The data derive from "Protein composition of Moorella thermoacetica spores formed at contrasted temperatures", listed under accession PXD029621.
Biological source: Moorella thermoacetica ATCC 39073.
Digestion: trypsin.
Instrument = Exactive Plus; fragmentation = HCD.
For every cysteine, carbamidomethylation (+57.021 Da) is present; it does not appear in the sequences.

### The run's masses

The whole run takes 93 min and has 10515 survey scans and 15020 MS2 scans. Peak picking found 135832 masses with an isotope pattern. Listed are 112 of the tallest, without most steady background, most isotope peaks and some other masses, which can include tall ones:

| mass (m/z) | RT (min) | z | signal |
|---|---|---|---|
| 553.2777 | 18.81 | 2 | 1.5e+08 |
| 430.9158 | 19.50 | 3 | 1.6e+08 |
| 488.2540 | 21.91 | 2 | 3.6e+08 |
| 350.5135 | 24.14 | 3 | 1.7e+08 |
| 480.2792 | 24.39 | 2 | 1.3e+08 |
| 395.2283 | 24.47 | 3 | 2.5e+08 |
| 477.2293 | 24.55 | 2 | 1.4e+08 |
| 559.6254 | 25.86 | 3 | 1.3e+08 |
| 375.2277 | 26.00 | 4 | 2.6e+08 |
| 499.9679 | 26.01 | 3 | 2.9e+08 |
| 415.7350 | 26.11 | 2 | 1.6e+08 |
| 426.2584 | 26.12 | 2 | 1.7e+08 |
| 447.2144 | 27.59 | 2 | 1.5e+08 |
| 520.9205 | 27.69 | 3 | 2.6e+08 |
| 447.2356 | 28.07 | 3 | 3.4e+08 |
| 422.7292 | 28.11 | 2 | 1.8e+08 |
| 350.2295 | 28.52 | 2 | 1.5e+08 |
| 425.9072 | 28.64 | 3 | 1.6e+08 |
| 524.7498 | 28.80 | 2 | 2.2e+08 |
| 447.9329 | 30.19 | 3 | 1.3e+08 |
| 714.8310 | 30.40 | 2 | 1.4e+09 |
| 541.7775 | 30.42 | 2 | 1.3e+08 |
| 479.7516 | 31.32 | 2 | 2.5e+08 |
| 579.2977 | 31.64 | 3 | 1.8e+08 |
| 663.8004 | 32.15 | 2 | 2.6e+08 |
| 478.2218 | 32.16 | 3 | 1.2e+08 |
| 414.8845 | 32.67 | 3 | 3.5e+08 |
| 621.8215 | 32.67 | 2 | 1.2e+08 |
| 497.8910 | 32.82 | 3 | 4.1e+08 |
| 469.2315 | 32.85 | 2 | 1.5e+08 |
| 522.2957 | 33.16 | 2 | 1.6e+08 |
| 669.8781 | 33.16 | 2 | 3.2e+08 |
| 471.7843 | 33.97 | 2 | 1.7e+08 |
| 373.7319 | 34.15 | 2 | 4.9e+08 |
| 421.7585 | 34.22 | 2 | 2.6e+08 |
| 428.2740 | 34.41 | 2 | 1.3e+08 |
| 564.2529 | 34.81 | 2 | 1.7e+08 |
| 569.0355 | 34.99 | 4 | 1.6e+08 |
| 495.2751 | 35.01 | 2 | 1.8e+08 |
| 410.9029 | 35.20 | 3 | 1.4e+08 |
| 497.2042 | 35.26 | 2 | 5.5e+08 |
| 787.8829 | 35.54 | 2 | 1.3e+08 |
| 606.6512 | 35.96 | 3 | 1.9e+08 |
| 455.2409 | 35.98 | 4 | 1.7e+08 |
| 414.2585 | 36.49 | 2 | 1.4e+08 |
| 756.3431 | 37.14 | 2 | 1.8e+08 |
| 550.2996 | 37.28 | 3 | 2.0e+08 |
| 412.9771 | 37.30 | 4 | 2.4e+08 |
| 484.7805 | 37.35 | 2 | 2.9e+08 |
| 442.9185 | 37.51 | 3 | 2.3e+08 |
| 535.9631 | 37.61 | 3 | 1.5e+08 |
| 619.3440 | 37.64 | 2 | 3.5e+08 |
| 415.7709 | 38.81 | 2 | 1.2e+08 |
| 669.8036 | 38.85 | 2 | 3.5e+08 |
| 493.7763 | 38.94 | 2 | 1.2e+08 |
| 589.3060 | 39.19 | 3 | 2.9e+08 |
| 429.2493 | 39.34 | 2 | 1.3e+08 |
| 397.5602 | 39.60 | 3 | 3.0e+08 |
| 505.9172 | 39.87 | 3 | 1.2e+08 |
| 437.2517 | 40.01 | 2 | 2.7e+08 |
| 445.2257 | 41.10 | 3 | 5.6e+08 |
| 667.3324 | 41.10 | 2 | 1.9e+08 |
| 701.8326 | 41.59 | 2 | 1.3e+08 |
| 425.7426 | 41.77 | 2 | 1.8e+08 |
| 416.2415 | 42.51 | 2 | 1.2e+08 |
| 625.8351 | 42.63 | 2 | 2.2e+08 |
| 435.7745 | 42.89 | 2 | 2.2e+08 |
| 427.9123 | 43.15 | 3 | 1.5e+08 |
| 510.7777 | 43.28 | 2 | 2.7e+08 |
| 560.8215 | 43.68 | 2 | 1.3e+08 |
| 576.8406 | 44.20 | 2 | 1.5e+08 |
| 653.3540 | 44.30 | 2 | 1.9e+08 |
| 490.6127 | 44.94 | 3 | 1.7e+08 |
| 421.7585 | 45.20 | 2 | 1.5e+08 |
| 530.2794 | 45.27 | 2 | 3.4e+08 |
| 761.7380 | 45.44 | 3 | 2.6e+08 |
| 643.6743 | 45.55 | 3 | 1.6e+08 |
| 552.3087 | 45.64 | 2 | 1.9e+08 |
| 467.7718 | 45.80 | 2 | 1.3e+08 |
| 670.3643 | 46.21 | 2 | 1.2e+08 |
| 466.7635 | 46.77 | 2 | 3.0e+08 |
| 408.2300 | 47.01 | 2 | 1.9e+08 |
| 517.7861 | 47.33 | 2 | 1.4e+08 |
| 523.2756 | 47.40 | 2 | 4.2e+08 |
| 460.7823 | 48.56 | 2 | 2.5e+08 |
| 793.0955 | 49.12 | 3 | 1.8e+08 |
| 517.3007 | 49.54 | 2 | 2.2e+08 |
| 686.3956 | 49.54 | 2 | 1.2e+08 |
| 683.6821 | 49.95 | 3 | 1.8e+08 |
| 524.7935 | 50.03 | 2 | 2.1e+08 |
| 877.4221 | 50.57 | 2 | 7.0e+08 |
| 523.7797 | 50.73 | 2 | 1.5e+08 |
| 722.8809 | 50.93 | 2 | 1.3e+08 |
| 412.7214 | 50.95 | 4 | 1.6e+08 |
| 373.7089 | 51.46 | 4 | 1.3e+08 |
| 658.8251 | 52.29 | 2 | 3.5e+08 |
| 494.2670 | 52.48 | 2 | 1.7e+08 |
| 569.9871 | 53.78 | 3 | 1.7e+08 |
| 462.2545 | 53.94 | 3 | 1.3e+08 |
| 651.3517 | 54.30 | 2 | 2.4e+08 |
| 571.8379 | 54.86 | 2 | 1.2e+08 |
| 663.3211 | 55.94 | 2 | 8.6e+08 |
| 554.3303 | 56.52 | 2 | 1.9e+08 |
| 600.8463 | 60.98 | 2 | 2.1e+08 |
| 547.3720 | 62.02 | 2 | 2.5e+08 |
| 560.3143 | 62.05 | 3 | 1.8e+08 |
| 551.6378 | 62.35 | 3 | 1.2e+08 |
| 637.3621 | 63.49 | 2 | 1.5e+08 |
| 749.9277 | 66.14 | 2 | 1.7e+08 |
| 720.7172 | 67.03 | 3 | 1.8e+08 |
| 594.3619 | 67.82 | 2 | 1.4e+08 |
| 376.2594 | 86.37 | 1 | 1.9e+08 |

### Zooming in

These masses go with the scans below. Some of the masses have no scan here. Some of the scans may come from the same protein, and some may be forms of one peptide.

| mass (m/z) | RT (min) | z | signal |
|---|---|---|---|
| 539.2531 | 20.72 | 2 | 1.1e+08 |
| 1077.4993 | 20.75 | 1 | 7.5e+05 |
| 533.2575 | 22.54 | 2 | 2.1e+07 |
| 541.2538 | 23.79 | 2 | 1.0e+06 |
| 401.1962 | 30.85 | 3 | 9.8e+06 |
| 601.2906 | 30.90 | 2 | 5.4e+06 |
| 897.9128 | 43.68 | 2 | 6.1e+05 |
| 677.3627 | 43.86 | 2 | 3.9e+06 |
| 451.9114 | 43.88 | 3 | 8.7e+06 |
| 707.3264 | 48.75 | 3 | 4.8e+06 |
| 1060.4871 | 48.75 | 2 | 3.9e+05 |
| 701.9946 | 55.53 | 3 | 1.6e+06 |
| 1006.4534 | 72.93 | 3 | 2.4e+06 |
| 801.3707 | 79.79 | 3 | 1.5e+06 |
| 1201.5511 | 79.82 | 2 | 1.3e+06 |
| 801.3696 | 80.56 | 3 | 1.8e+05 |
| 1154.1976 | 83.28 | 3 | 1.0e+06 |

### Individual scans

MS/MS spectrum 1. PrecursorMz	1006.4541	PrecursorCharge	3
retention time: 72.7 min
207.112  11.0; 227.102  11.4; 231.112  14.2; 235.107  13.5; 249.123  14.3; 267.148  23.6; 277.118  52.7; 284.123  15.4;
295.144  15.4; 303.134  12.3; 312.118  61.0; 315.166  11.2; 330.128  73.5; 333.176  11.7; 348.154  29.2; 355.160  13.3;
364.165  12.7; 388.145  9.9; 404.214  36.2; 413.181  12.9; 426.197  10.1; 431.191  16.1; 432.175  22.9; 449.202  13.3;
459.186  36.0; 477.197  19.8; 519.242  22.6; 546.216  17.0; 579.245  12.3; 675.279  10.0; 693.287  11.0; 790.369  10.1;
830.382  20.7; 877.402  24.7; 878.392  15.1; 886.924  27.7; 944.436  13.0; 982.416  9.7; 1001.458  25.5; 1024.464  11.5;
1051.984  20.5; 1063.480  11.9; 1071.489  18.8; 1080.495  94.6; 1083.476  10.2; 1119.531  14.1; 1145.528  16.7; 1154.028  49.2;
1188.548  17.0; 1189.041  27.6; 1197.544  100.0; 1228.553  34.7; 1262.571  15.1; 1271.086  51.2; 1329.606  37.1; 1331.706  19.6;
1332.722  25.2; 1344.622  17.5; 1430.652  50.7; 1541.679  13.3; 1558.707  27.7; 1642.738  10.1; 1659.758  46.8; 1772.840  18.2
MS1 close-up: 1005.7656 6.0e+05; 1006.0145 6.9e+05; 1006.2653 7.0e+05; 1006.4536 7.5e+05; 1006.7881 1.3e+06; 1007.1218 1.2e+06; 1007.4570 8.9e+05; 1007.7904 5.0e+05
Labelled peaks: 333.176: y3+ | 404.214: y4+ | 519.242: y5+ | 790.369: y7+ | 877.402: y8+ | 1024.464: y9+ | 1228.553: y11+ | 1329.606: y12+ | 1430.652: y13+ | 1558.707: y14+ | 1659.758: y15+ | 830.382: y15++ | 1772.840: y16+ | 886.924: y16++ | 944.436: y17++ | 1001.458: y18++ | 1051.984: y19++ | 1080.495: y20++ | 1154.028: y21++ | 1197.544: y22++ | 1271.086: y23++ | 1344.622: y24++ | 330.128: b3+ | 477.197: b4+ | 315.166: y3-H2O+ | 1063.480: y10-H2O+ | 1541.679: y14-NH3+ | 1642.738: y15-NH3+ | 1071.489: y20-H2O++ | 1188.548: y22-H2O++ | 1189.041: y22-NH3++ | 1262.571: y23-NH3++ | 312.118: b3-H2O+ | 459.186: b4-H2O+ | 693.287: b6-H2O+ | 449.202: a4+ | 207.112: internal FS-CO | 231.112: internal TF-H2O | 235.107: internal FS | 249.123: internal TF | 267.148: internal FF-CO | 277.118: internal EF | 295.144: internal FF | 348.154: internal AEF | 388.145: internal GTND
Ranking:
1. EAEFFSFGTNDLTQTTFGFSRDDAEGK (high)

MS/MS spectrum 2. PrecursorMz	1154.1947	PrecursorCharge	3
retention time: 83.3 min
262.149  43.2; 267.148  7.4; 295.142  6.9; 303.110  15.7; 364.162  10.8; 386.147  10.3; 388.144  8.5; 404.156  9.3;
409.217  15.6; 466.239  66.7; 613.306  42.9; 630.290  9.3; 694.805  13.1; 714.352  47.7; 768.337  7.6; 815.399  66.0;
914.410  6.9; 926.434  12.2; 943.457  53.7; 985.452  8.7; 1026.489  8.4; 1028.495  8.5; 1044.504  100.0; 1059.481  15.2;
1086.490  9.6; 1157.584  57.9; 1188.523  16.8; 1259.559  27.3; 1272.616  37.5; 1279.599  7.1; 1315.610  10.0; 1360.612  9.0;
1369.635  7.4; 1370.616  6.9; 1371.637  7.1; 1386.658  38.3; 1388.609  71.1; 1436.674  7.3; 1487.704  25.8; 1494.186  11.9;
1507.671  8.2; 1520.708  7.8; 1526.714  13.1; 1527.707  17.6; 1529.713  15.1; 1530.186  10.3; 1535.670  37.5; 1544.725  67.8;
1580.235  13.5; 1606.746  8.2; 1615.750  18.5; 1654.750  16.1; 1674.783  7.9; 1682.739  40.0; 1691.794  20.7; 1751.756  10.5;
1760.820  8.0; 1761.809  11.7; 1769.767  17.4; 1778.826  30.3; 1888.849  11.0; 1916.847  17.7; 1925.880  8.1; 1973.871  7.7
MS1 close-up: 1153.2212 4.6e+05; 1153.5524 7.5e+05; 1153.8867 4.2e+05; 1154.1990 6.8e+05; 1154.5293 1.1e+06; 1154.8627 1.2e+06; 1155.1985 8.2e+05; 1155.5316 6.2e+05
Labelled peaks: 262.149: y2+ | 409.217: y3+ | 466.239: y4+ | 613.306: y5+ | 714.352: y6+ | 815.399: y7+ | 943.457: y8+ | 1044.504: y9+ | 1157.584: y10+ | 1272.616: y11+ | 1386.658: y12+ | 1487.704: y13+ | 1544.725: y14+ | 1691.794: y15+ | 1778.826: y16+ | 1925.880: y17+ | 1279.599: y22++ | 303.110: b3+ | 404.156: b4+ | 1059.481: b10+ | 1188.523: b11+ | 1259.559: b12+ | 630.290: b12++ | 1388.609: b13+ | 694.805: b13++ | 1535.670: b14+ | 768.337: b14++ | 1682.739: b15+ | 1769.767: b16+ | 1916.847: b17+ | 1973.871: b18+ | 926.434: y8-NH3+ | 1026.489: y9-H2O+ | 1369.635: y12-NH3+ | 1526.714: y14-H2O+ | 1527.707: y14-NH3+ | 1760.820: y16-H2O+ | 1761.809: y16-NH3+ | 1606.746: y29-NH3++ | 386.147: b4-H2O+ | 1751.756: b16-H2O+ | 1360.612: a13+ | 1507.671: a14+ | 1654.750: a15+ | 1888.849: a17+ | 267.148: internal FF-CO | 295.142: internal FF | 388.144: internal GTND
Ranking:
1. ACATADEIAREAEFFSFGTNDLTQTTFGFSR (high)

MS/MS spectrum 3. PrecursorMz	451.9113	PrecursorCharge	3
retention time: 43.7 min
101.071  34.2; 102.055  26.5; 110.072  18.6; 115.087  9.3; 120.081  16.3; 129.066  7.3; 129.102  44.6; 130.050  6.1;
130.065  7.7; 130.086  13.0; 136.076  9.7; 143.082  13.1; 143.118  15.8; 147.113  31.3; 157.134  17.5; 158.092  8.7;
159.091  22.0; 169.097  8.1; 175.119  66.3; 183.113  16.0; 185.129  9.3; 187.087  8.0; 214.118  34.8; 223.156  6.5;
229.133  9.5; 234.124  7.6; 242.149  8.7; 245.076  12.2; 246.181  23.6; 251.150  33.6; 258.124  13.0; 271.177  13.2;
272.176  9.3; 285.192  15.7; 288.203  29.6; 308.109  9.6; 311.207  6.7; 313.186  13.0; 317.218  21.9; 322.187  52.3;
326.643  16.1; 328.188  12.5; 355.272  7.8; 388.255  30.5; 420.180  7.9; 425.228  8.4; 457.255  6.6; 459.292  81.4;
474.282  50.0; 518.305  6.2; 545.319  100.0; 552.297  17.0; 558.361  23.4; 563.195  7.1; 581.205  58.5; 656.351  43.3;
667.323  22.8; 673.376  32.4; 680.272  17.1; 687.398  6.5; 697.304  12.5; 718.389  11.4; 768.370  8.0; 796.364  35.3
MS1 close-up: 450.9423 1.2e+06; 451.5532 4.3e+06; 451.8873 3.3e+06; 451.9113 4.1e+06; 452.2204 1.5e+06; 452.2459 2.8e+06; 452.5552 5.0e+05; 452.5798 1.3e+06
Labelled peaks: 147.113: y1+ | 246.181: y2+ | 317.218: y3+ | 388.255: y4+ | 459.292: y5+ | 558.361: y6+ | 687.398: y7+ | 251.150: b2+ | 322.187: b3+ | 552.297: b5+ | 667.323: b6+ | 796.364: b7+ | 129.102: y1-H2O+ | 130.086: y1-NH3+ | 223.156: a2+ | 768.370: a7+ | 214.118: internal AAA | 242.149: internal VAA | 313.186: internal VAAA | 102.055: immonium E | 110.072: immonium H
Ranking:
1. LHAMVDEVAAAVK (high)

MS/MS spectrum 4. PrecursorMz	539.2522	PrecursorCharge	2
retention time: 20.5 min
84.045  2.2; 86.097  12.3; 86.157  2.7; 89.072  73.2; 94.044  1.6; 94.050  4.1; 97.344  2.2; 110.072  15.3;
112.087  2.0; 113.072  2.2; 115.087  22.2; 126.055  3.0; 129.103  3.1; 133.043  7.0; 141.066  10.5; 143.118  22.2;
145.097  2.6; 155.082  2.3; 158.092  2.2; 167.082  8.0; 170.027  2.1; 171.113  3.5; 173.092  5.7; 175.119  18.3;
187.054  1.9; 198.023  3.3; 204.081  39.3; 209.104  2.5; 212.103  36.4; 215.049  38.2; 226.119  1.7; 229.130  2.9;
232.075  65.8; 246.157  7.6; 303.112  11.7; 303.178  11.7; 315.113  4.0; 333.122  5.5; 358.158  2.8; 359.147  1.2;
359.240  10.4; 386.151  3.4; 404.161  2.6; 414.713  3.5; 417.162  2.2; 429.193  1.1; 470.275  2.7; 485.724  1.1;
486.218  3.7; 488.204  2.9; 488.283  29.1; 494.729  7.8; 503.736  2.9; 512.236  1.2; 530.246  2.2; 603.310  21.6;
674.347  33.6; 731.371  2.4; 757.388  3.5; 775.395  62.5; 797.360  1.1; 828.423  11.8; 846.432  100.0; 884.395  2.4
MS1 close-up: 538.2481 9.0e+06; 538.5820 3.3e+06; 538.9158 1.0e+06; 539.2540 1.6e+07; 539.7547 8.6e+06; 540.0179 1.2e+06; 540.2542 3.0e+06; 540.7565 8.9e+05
Labelled peaks: 175.119: y1+ | 246.157: y2+ | 359.240: y3+ | 488.283: y4+ | 603.310: y5+ | 674.347: y6+ | 775.395: y7+ | 846.432: y8+ | 503.736: y9++ | 232.075: b2+ | 303.112: b3+ | 404.161: b4+ | 158.092: y1-NH3+ | 229.130: y2-NH3+ | 470.275: y4-H2O+ | 757.388: y7-H2O+ | 828.423: y8-H2O+ | 414.713: y8-H2O++ | 494.729: y9-H2O++ | 386.151: b4-H2O+ | 204.081: a2+ | 530.246: prec-H2O++ | 145.097: internal AT-CO | 155.082: internal AT-H2O | 173.092: internal AT | 315.113: internal CAT-H2O | 333.122: internal CAT | 358.158: internal DEI | 417.162: internal TADE | 84.045: immonium E-H2O | 86.097: immonium L/I | 112.087: immonium R-NH3 | 133.043: immonium C(cam)
Ranking:
1. ACATADEIAR (high)

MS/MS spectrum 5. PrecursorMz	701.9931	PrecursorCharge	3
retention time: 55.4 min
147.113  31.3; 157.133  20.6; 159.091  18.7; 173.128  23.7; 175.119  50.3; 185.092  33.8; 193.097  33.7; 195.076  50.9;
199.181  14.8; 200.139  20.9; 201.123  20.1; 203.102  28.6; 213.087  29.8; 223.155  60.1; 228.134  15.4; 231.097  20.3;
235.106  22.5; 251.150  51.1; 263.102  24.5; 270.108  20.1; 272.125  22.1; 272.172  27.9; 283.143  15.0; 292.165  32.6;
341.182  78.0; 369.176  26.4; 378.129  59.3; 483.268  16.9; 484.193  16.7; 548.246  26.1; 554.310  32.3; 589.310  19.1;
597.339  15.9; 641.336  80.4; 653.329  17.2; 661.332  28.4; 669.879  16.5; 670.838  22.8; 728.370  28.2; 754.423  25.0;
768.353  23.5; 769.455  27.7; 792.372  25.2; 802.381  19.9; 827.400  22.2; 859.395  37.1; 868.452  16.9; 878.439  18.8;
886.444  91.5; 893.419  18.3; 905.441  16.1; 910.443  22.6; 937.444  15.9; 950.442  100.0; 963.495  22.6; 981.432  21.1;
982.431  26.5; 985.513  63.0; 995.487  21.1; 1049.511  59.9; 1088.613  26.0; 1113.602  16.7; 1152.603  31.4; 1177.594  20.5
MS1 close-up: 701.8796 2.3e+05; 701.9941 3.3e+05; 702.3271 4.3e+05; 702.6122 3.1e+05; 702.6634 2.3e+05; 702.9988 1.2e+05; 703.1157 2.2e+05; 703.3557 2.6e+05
Labelled peaks: 175.119: y1+ | 272.172: y2+ | 548.246: y4+ | 661.332: y5+ | 792.372: y6+ | 893.419: y7+ | 950.442: y8+ | 1049.511: y9+ | 589.310: y10++ | 670.838: y11++ | 859.395: y14++ | 937.444: y16++ | 231.097: b2+ | 728.370: y6-CH4SO+ | 886.444: y8-CH4SO+ | 985.513: y9-CH4SO+ | 1113.602: y10-CH4SO+ | 827.400: y14-CH4SO++ | 905.441: y16-CH4SO++ | 213.087: b2-H2O+ | 270.108: b3-H2O+ | 369.176: b4-H2O+ | 203.102: a2+ | 272.125: internal GVD | 378.129: internal DFD
Ranking:
1. ETGVDFDYKVGTMIEM(+15.99)PR (high)

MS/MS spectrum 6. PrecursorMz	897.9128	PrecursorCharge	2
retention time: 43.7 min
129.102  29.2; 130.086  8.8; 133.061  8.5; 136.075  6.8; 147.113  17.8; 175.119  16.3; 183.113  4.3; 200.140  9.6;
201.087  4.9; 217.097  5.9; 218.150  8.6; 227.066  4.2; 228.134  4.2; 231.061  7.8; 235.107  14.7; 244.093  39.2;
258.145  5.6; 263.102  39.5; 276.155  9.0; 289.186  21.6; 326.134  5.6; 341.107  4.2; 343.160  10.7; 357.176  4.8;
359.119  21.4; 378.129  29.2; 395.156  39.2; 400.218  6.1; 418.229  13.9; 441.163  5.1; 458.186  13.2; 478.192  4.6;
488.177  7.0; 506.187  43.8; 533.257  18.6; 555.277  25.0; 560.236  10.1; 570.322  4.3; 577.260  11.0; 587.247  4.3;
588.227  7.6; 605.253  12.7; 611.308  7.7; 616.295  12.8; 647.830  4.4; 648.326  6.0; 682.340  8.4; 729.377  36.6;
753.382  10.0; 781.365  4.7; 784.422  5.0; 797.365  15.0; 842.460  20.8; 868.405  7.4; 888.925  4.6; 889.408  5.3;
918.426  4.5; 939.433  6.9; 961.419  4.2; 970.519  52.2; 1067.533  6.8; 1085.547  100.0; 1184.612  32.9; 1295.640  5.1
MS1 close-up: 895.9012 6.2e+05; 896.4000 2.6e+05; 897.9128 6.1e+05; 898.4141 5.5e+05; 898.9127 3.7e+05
Labelled peaks: 147.113: y1+ | 276.155: y2+ | 781.365: y6+ | 918.426: y7+ | 231.061: b2+ | 129.102: y1-H2O+ | 130.086: y1-NH3+ | 258.145: y2-H2O+ | 136.075: immonium Y
Ranking:
1. DDAEGKFLHQYVDEK selected as M+1 (low)

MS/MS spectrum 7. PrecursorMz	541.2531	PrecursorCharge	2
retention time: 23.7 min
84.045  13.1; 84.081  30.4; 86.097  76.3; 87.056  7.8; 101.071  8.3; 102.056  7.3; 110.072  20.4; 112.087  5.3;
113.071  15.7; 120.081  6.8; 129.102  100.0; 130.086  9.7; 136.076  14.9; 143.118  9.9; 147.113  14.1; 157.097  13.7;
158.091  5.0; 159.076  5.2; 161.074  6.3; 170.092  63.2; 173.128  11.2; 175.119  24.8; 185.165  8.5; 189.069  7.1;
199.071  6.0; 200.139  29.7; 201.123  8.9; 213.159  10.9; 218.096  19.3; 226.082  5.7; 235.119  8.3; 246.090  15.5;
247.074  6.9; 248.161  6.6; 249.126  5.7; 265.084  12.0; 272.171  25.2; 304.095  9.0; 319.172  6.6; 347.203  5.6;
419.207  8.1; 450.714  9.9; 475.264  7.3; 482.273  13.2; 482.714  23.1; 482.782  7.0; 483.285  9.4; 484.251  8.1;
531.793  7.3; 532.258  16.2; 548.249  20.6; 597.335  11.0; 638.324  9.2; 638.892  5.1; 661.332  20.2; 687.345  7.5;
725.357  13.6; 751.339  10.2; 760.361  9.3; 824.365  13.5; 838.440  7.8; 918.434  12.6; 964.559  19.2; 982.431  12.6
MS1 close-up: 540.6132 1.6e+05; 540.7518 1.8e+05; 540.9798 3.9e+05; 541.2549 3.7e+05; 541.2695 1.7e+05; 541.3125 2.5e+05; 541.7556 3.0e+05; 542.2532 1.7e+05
Against scan 5, this peptide measures about 1022.47 Da lighter. The peaks in common include that scan's y1+, y2+, y4+ and y5+.
Labelled peaks: 175.119: y1+ | 272.171: y2+ | 419.207: y3+ | 548.249: y4+ | 661.332: y5+ | 824.365: y6+ | 982.431: y8+ | 157.097: b2+ | 158.091: y1-NH3+ | 484.251: y4-CH4SO+ | 597.335: y5-CH4SO+ | 760.361: y6-CH4SO+ | 918.434: y8-CH4SO+ | 482.714: y8-H2O++ | 129.102: a2+ | 84.045: immonium E-H2O | 86.097: immonium L/I | 102.056: immonium E | 112.087: immonium R-NH3
Ranking:
1. VGTM(+31.99)IEM(+15.99)PR (fairly high)

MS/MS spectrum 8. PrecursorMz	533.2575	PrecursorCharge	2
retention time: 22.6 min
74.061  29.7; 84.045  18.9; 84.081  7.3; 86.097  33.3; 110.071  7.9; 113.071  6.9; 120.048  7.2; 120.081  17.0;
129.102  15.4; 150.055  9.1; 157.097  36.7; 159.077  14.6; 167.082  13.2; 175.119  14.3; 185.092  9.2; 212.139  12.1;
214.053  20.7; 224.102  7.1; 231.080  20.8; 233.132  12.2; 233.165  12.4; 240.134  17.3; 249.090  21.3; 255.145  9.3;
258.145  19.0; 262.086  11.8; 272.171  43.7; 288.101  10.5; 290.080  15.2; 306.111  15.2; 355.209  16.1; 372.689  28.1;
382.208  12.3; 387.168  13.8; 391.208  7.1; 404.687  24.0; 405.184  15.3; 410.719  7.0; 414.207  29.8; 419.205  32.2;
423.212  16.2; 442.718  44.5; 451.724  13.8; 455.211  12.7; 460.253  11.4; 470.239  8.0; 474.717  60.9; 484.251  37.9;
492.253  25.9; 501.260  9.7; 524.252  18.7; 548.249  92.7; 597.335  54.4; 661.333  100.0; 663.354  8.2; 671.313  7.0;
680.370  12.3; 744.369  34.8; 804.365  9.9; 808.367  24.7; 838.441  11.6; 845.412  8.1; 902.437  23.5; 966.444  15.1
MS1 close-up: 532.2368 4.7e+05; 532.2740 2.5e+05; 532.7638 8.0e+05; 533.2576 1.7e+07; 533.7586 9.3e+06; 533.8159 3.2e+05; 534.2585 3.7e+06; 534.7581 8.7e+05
Compared with scan 7, the neutral mass is about 15.99 Da lighter. The peaks in common include scan 7's b2+, y1+, y2+, y3+, y4+ and y5+. Moved by the same mass: that scan's y6+ to 808.367, y8+ to 966.444.
Labelled peaks: 175.119: y1+ | 272.171: y2+ | 419.205: y3+ | 548.249: y4+ | 661.333: y5+ | 808.367: y6+ | 404.687: y6++ | 455.211: y7++ | 966.444: y8+ | 157.097: b2+ | 258.145: b3+ | 405.184: b4+ | 255.145: y2-NH3+ | 355.209: y3-CH4SO+ | 484.251: y4-CH4SO+ | 597.335: y5-CH4SO+ | 744.369: y6-CH4SO+ | 372.689: y6-CH4SO++ | 845.412: y7-CH4SO+ | 423.212: y7-CH4SO++ | 902.437: y8-CH4SO+ | 474.717: y8-H2O++ | 240.134: b3-H2O+ | 387.168: b4-H2O+ | 129.102: a2+ | 501.260: prec-CH4SO++ | 524.252: prec-H2O++ | 159.077: internal GT | 231.080: internal TM(+15.99)-H2O | 249.090: internal TM(+15.99) | 288.101: internal GTM(+15.99)-H2O | 306.111: internal GTM(+15.99) | 74.061: immonium T | 84.045: immonium E-H2O | 86.097: immonium L/I
Ranking:
1. VGTM(+15.99)IEM(+15.99)PR (high)

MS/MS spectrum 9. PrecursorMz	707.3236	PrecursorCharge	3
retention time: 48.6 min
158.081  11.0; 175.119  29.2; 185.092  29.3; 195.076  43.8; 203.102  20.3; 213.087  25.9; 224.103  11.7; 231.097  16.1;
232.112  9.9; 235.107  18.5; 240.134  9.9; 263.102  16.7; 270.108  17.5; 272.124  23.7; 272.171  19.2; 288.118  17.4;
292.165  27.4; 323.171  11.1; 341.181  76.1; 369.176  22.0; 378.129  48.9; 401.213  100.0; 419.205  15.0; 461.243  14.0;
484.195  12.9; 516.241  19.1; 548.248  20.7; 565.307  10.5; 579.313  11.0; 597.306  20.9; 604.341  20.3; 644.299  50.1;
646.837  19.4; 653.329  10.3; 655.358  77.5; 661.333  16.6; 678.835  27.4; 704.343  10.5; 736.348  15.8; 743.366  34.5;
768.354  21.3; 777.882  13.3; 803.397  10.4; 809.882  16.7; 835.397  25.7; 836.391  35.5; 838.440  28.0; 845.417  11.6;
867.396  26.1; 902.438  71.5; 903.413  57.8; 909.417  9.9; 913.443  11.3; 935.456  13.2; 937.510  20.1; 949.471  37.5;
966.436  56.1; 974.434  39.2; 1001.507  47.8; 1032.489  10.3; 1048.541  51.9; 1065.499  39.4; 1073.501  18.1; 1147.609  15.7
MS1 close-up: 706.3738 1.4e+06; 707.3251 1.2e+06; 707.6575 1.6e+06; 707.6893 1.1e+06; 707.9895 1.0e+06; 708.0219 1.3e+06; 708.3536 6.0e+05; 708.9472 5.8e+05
Relative to scan 5, this peptide measures about 15.99 Da heavier. Recurring here: scan 5's b2+, y1+, y2+, y4+ and y5+. Moved by the same mass, divided by the ion's charge: that scan's y7+ to 909.417, y8+ to 966.436, y9+ to 1065.499, y10++ to 597.306, y11++ to 678.835.
Labelled peaks: 175.119: y1+ | 272.171: y2+ | 419.205: y3+ | 548.248: y4+ | 661.333: y5+ | 909.417: y7+ | 966.436: y8+ | 1065.499: y9+ | 597.306: y10++ | 678.835: y11++ | 736.348: y12++ | 809.882: y13++ | 867.396: y14++ | 231.097: b2+ | 288.118: b3+ | 845.417: y7-CH4SO+ | 902.438: y8-CH4SO+ | 1001.507: y9-CH4SO+ | 565.307: y10-CH4SO++ | 646.837: y11-CH4SO++ | 777.882: y13-CH4SO++ | 835.397: y14-CH4SO++ | 213.087: b2-H2O+ | 270.108: b3-H2O+ | 369.176: b4-H2O+ | 203.102: a2+ | 272.124: internal GVD | 378.129: internal DFD
Ranking:
1. ETGVDFDYKVGTM(+15.99)IEM(+15.99)PR (fairly high)
Apparently also in the isolation window: INNLDHELVVACVQDPER (3+), giving 401.213: y3+ | 516.241: y4+ | 644.299: y5+ | 743.366: y6+ | 836.391: b7+ | 949.471: b8+ | 974.434: y8+ | 1048.541: b9+ | 1073.501: y9+ | 1147.609: b10+

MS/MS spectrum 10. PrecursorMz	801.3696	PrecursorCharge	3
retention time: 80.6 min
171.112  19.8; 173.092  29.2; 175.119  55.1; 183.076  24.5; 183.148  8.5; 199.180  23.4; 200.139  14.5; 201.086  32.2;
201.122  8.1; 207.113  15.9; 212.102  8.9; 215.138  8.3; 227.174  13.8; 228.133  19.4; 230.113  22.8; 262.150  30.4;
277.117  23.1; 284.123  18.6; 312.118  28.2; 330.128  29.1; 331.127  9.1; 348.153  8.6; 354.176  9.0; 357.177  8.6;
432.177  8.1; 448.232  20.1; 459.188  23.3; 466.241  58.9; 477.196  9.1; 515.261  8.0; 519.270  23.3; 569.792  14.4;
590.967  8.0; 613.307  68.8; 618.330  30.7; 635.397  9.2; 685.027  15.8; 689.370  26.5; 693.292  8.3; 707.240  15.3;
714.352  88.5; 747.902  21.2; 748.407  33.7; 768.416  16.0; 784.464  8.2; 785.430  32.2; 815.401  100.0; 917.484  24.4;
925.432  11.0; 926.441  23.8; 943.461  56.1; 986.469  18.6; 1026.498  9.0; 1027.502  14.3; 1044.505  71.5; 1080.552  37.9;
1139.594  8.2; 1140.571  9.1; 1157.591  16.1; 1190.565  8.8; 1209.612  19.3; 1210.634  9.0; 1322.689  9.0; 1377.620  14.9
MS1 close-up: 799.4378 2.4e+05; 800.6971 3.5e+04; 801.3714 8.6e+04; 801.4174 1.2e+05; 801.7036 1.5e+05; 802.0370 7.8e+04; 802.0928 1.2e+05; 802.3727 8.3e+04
Against scan 1, this peptide measures about 615.25 Da lighter. Recurring here: that scan's b3+ and b4+. Shifted by that mass: scan 1's y7+ to 175.119 (y1+ here), y8+ to 262.150 (y2+ here), y11+ to 613.307 (y5+ here), y12+ to 714.352 (y6+ here), y13+ to 815.401 (y7+ here).
Labelled peaks: 175.119: y1+ | 262.150: y2+ | 466.241: y4+ | 613.307: y5+ | 714.352: y6+ | 815.401: y7+ | 943.461: y8+ | 1044.505: y9+ | 1157.591: y10+ | 201.086: b2+ | 330.128: b3+ | 477.196: b4+ | 448.232: y4-H2O+ | 926.441: y8-NH3+ | 1026.498: y9-H2O+ | 1139.594: y10-H2O+ | 1140.571: y10-NH3+ | 183.076: b2-H2O+ | 312.118: b3-H2O+ | 459.188: b4-H2O+ | 693.292: b6-H2O+ | 173.092: a2+ | 212.102: internal TQ-H2O | 215.138: internal LT | 230.113: internal TQ | 277.117: internal EF | 331.127: internal TND | 348.153: internal AEF
Ranking:
1. EAEFFSFGTNDLTQTTFGFSR (high)
Apparently also in the isolation window: VAEEARPGVTAGALYDLAVAMAAR (3+), giving 171.112: b2+ | 519.270: y5+ | 689.370: y7+ | 917.484: y9+ | 1080.552: y10+ | 1209.612: b13+

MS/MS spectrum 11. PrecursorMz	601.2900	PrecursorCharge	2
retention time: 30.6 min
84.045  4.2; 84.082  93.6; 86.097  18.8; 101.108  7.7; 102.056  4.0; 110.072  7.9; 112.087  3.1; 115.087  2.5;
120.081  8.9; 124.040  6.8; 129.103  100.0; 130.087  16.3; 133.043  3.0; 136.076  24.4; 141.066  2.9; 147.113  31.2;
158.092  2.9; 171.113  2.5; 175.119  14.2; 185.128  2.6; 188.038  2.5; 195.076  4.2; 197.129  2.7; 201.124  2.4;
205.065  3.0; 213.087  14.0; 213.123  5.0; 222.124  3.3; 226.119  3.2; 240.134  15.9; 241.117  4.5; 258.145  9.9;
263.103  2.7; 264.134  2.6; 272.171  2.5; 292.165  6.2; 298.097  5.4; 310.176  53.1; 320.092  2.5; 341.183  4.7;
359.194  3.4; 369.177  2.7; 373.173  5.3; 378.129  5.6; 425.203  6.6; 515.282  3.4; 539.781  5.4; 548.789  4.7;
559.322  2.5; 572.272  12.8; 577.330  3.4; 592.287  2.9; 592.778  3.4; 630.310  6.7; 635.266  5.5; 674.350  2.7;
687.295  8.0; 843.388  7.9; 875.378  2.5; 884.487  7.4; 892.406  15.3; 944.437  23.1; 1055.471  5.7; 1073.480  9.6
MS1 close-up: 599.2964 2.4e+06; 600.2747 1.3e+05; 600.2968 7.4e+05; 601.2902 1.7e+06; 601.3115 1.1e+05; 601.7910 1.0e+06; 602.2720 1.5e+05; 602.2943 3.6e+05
Labelled peaks: 147.113: y1+ | 310.176: y2+ | 425.203: y3+ | 572.272: y4+ | 687.295: y5+ | 843.388: y7+ | 944.437: y8+ | 1073.480: y9+ | 258.145: b2+ | 359.194: b3+ | 515.282: b5+ | 630.310: b6+ | 892.406: b8+ | 1055.471: b9+ | 129.103: y1-H2O+ | 130.087: y1-NH3+ | 292.165: y2-H2O+ | 240.134: b2-H2O+ | 241.117: b2-NH3+ | 341.183: b3-H2O+ | 875.378: b8-NH3+ | 101.108: a1+ | 592.287: prec-H2O++ | 592.778: prec-NH3++ | 263.103: internal DF | 373.173: internal TGVD | 378.129: internal DFD | 84.045: immonium E-H2O | 84.082: immonium K-NH3 | 102.056: immonium E | 120.081: immonium F | 136.076: immonium Y
Ranking:
1. KETGVDFDYK (high)

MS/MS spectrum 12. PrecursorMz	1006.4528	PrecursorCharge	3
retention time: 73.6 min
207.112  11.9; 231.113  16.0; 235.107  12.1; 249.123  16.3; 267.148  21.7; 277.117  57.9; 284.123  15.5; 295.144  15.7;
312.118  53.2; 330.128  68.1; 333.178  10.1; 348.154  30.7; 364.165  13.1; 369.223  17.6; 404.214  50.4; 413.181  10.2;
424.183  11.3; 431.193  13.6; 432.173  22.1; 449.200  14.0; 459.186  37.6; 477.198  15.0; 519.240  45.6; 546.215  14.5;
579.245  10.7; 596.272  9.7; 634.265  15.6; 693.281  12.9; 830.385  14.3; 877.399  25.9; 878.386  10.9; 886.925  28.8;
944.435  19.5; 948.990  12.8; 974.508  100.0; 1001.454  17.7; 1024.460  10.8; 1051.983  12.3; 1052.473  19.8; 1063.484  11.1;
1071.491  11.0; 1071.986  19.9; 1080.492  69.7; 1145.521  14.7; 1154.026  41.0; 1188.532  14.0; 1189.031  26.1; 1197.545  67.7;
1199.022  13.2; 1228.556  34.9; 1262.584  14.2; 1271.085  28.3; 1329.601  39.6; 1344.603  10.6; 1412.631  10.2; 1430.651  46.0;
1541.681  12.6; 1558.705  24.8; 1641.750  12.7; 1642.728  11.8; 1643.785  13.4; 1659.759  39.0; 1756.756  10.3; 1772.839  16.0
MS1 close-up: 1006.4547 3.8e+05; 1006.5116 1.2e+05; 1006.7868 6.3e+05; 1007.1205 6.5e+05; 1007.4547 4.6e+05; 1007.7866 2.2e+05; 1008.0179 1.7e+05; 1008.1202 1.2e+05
Same precursor as scan 1. Recurring here: that scan's y17++, y18++, y19++, y20++, y21++, y22++, y23++ and y24++.
Labelled peaks: 333.178: y3+ | 404.214: y4+ | 519.240: y5+ | 634.265: y6+ | 877.399: y8+ | 1024.460: y9+ | 1228.556: y11+ | 1329.601: y12+ | 1430.651: y13+ | 1558.705: y14+ | 1659.759: y15+ | 830.385: y15++ | 1772.839: y16+ | 886.925: y16++ | 944.435: y17++ | 1001.454: y18++ | 1051.983: y19++ | 1080.492: y20++ | 1154.026: y21++ | 1197.545: y22++ | 1271.085: y23++ | 1344.603: y24++ | 330.128: b3+ | 477.198: b4+ | 1063.484: y10-H2O+ | 1412.631: y13-H2O+ | 1541.681: y14-NH3+ | 1641.750: y15-H2O+ | 1642.728: y15-NH3+ | 1071.491: y20-H2O++ | 1071.986: y20-NH3++ | 1145.521: y21-NH3++ | 1188.532: y22-H2O++ | 1189.031: y22-NH3++ | 312.118: b3-H2O+ | 459.186: b4-H2O+ | 693.281: b6-H2O+ | 449.200: a4+ | 207.112: internal FS-CO | 231.113: internal TF-H2O | 235.107: internal FS | 249.123: internal TF | 267.148: internal FF-CO | 277.117: internal EF | 295.144: internal FF | 348.154: internal AEF | 424.183: internal EFF
Ranking:
1. EAEFFSFGTNDLTQTTFGFSRDDAEGK (high)

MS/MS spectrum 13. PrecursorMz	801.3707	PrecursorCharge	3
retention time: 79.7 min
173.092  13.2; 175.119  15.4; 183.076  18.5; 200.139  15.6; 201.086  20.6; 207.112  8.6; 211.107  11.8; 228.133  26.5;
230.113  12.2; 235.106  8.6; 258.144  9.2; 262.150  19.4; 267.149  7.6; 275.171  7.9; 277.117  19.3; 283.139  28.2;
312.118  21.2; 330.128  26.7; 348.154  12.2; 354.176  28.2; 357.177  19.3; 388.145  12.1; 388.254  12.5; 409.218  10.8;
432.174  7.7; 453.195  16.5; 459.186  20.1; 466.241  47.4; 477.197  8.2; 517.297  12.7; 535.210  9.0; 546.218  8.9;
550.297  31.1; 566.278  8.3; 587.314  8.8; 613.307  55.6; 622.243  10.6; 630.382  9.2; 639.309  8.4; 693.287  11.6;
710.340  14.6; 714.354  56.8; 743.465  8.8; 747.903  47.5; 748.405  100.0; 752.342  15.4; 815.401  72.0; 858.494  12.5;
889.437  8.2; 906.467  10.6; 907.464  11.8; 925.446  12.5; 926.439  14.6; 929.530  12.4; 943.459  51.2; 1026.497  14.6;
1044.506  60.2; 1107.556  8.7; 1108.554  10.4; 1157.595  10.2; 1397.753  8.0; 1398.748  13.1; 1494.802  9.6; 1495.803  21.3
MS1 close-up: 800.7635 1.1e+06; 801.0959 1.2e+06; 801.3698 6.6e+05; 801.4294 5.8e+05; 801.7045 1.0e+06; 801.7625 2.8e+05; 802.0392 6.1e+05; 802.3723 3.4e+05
The same precursor as scan 10. Recurring here: that scan's y2+, y4+, y5+, y6+, y7+, y8+, y9+ and y10+.
Labelled peaks: 175.119: y1+ | 262.150: y2+ | 409.218: y3+ | 466.241: y4+ | 613.307: y5+ | 714.354: y6+ | 815.401: y7+ | 943.459: y8+ | 1044.506: y9+ | 1157.595: y10+ | 201.086: b2+ | 330.128: b3+ | 477.197: b4+ | 925.446: y8-H2O+ | 926.439: y8-NH3+ | 1026.497: y9-H2O+ | 183.076: b2-H2O+ | 312.118: b3-H2O+ | 459.186: b4-H2O+ | 693.287: b6-H2O+ | 173.092: a2+ | 207.112: internal FS-CO | 230.113: internal TQ | 235.106: internal FS | 277.117: internal EF | 348.154: internal AEF | 388.145: internal GTND
Ranking:
1. EAEFFSFGTNDLTQTTFGFSR (high)
Apparently also in the isolation window: NLEPGQAPVPPEELADLLELQK (3+), giving 228.133: b2+ | 275.171: y2+ | 357.177: b3+ | 388.254: y3+ | 517.297: y4+ | 630.382: y5+ | 639.309: b6+ | 710.340: b7+ | 743.465: y6+ | 858.494: y7+ | 906.467: b9+ | 929.530: y8+ | 1397.753: y12+ | 1494.802: y13+

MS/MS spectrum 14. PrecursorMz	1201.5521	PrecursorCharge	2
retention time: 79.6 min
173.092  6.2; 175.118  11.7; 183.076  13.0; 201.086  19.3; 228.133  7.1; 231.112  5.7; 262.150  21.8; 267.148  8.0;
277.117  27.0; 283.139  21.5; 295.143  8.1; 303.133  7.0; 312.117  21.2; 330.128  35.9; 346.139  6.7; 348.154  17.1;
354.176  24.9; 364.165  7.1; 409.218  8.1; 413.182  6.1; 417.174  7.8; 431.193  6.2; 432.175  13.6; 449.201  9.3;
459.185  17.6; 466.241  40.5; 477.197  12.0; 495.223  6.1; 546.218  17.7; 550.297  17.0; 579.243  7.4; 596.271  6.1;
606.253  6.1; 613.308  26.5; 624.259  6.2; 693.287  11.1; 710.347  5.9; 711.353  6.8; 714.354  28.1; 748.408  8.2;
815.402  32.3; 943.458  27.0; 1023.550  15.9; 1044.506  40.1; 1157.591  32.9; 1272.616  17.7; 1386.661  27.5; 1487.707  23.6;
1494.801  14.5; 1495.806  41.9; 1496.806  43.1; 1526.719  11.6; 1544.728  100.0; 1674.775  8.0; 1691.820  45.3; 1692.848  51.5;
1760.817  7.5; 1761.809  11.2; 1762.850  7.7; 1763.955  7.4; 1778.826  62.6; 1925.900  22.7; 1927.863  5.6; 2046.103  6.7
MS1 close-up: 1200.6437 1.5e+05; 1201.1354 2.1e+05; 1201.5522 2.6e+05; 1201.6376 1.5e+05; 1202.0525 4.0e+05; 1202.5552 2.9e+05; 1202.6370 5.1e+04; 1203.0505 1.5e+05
Same neutral mass as scan 13, in a different charge state and at about the same time. The peaks in common include scan 13's y3+, y4+, y5+, y6+, y7+, y8+, y9+ and y10+.
Labelled peaks: 175.118: y1+ | 262.150: y2+ | 409.218: y3+ | 466.241: y4+ | 613.308: y5+ | 714.354: y6+ | 815.402: y7+ | 943.458: y8+ | 1044.506: y9+ | 1157.591: y10+ | 1272.616: y11+ | 1386.661: y12+ | 1487.707: y13+ | 1544.728: y14+ | 1778.826: y16+ | 1925.900: y17+ | 201.086: b2+ | 330.128: b3+ | 477.197: b4+ | 624.259: b5+ | 1526.719: y14-H2O+ | 1674.775: y15-NH3+ | 1760.817: y16-H2O+ | 1761.809: y16-NH3+ | 183.076: b2-H2O+ | 312.117: b3-H2O+ | 459.185: b4-H2O+ | 606.253: b5-H2O+ | 693.287: b6-H2O+ | 173.092: a2+ | 449.201: a4+ | 596.271: a5+ | 267.148: internal FF-CO | 277.117: internal EF | 295.143: internal FF | 348.154: internal AEF | 495.223: internal AEFF
Ranking:
1. EAEFFSFGTNDLTQTTFGFSR (high)

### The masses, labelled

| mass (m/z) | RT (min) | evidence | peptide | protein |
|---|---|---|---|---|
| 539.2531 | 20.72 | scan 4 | ACATADEIAR | Pyruvate, phosphate dikinase (Q2RKV2) |
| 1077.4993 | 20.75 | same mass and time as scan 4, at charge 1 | ACATADEIAR | Pyruvate, phosphate dikinase (Q2RKV2) |
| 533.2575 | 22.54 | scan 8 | VGTM(+15.99)IEM(+15.99)PR | Pyruvate, phosphate dikinase (Q2RKV2) |
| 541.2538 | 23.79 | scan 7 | VGTM(+31.99)IEM(+15.99)PR | Pyruvate, phosphate dikinase (Q2RKV2) |
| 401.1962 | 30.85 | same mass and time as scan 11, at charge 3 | KETGVDFDYK | Pyruvate, phosphate dikinase (Q2RKV2) |
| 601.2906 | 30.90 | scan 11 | KETGVDFDYK | Pyruvate, phosphate dikinase (Q2RKV2) |
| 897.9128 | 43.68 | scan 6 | DDAEGKFLHQYVDEK selected as M+1 (only a guess) | Pyruvate, phosphate dikinase (Q2RKV2), if the peptide is right |
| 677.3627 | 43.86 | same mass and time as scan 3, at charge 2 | LHAMVDEVAAAVK | Pyruvate, phosphate dikinase (Q2RKV2) |
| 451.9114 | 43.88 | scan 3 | LHAMVDEVAAAVK | Pyruvate, phosphate dikinase (Q2RKV2) |
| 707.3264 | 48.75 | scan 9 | ETGVDFDYKVGTM(+15.99)IEM(+15.99)PR | Pyruvate, phosphate dikinase (Q2RKV2) |
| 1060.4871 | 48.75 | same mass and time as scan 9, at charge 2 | ETGVDFDYKVGTM(+15.99)IEM(+15.99)PR | Pyruvate, phosphate dikinase (Q2RKV2) |
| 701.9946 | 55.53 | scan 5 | ETGVDFDYKVGTMIEM(+15.99)PR | Pyruvate, phosphate dikinase (Q2RKV2) |
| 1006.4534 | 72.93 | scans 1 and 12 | EAEFFSFGTNDLTQTTFGFSRDDAEGK | Pyruvate, phosphate dikinase (Q2RKV2) |
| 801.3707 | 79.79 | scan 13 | EAEFFSFGTNDLTQTTFGFSR | Pyruvate, phosphate dikinase (Q2RKV2) |
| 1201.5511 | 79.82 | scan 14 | EAEFFSFGTNDLTQTTFGFSR | Pyruvate, phosphate dikinase (Q2RKV2) |
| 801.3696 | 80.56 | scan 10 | EAEFFSFGTNDLTQTTFGFSR | Pyruvate, phosphate dikinase (Q2RKV2) |
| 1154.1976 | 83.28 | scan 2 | ACATADEIAREAEFFSFGTNDLTQTTFGFSR | Pyruvate, phosphate dikinase (Q2RKV2) |

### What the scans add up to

- Scans 1, 2, 3, 4, 5, 7, 8, 9, 10, 11, 12, 13 and 14: 8 peptides of Pyruvate, phosphate dikinase (Moth_0607, Q2RKV2). These scans cover residues 723-791 of its 884 residues. Scan 6 may belong here too.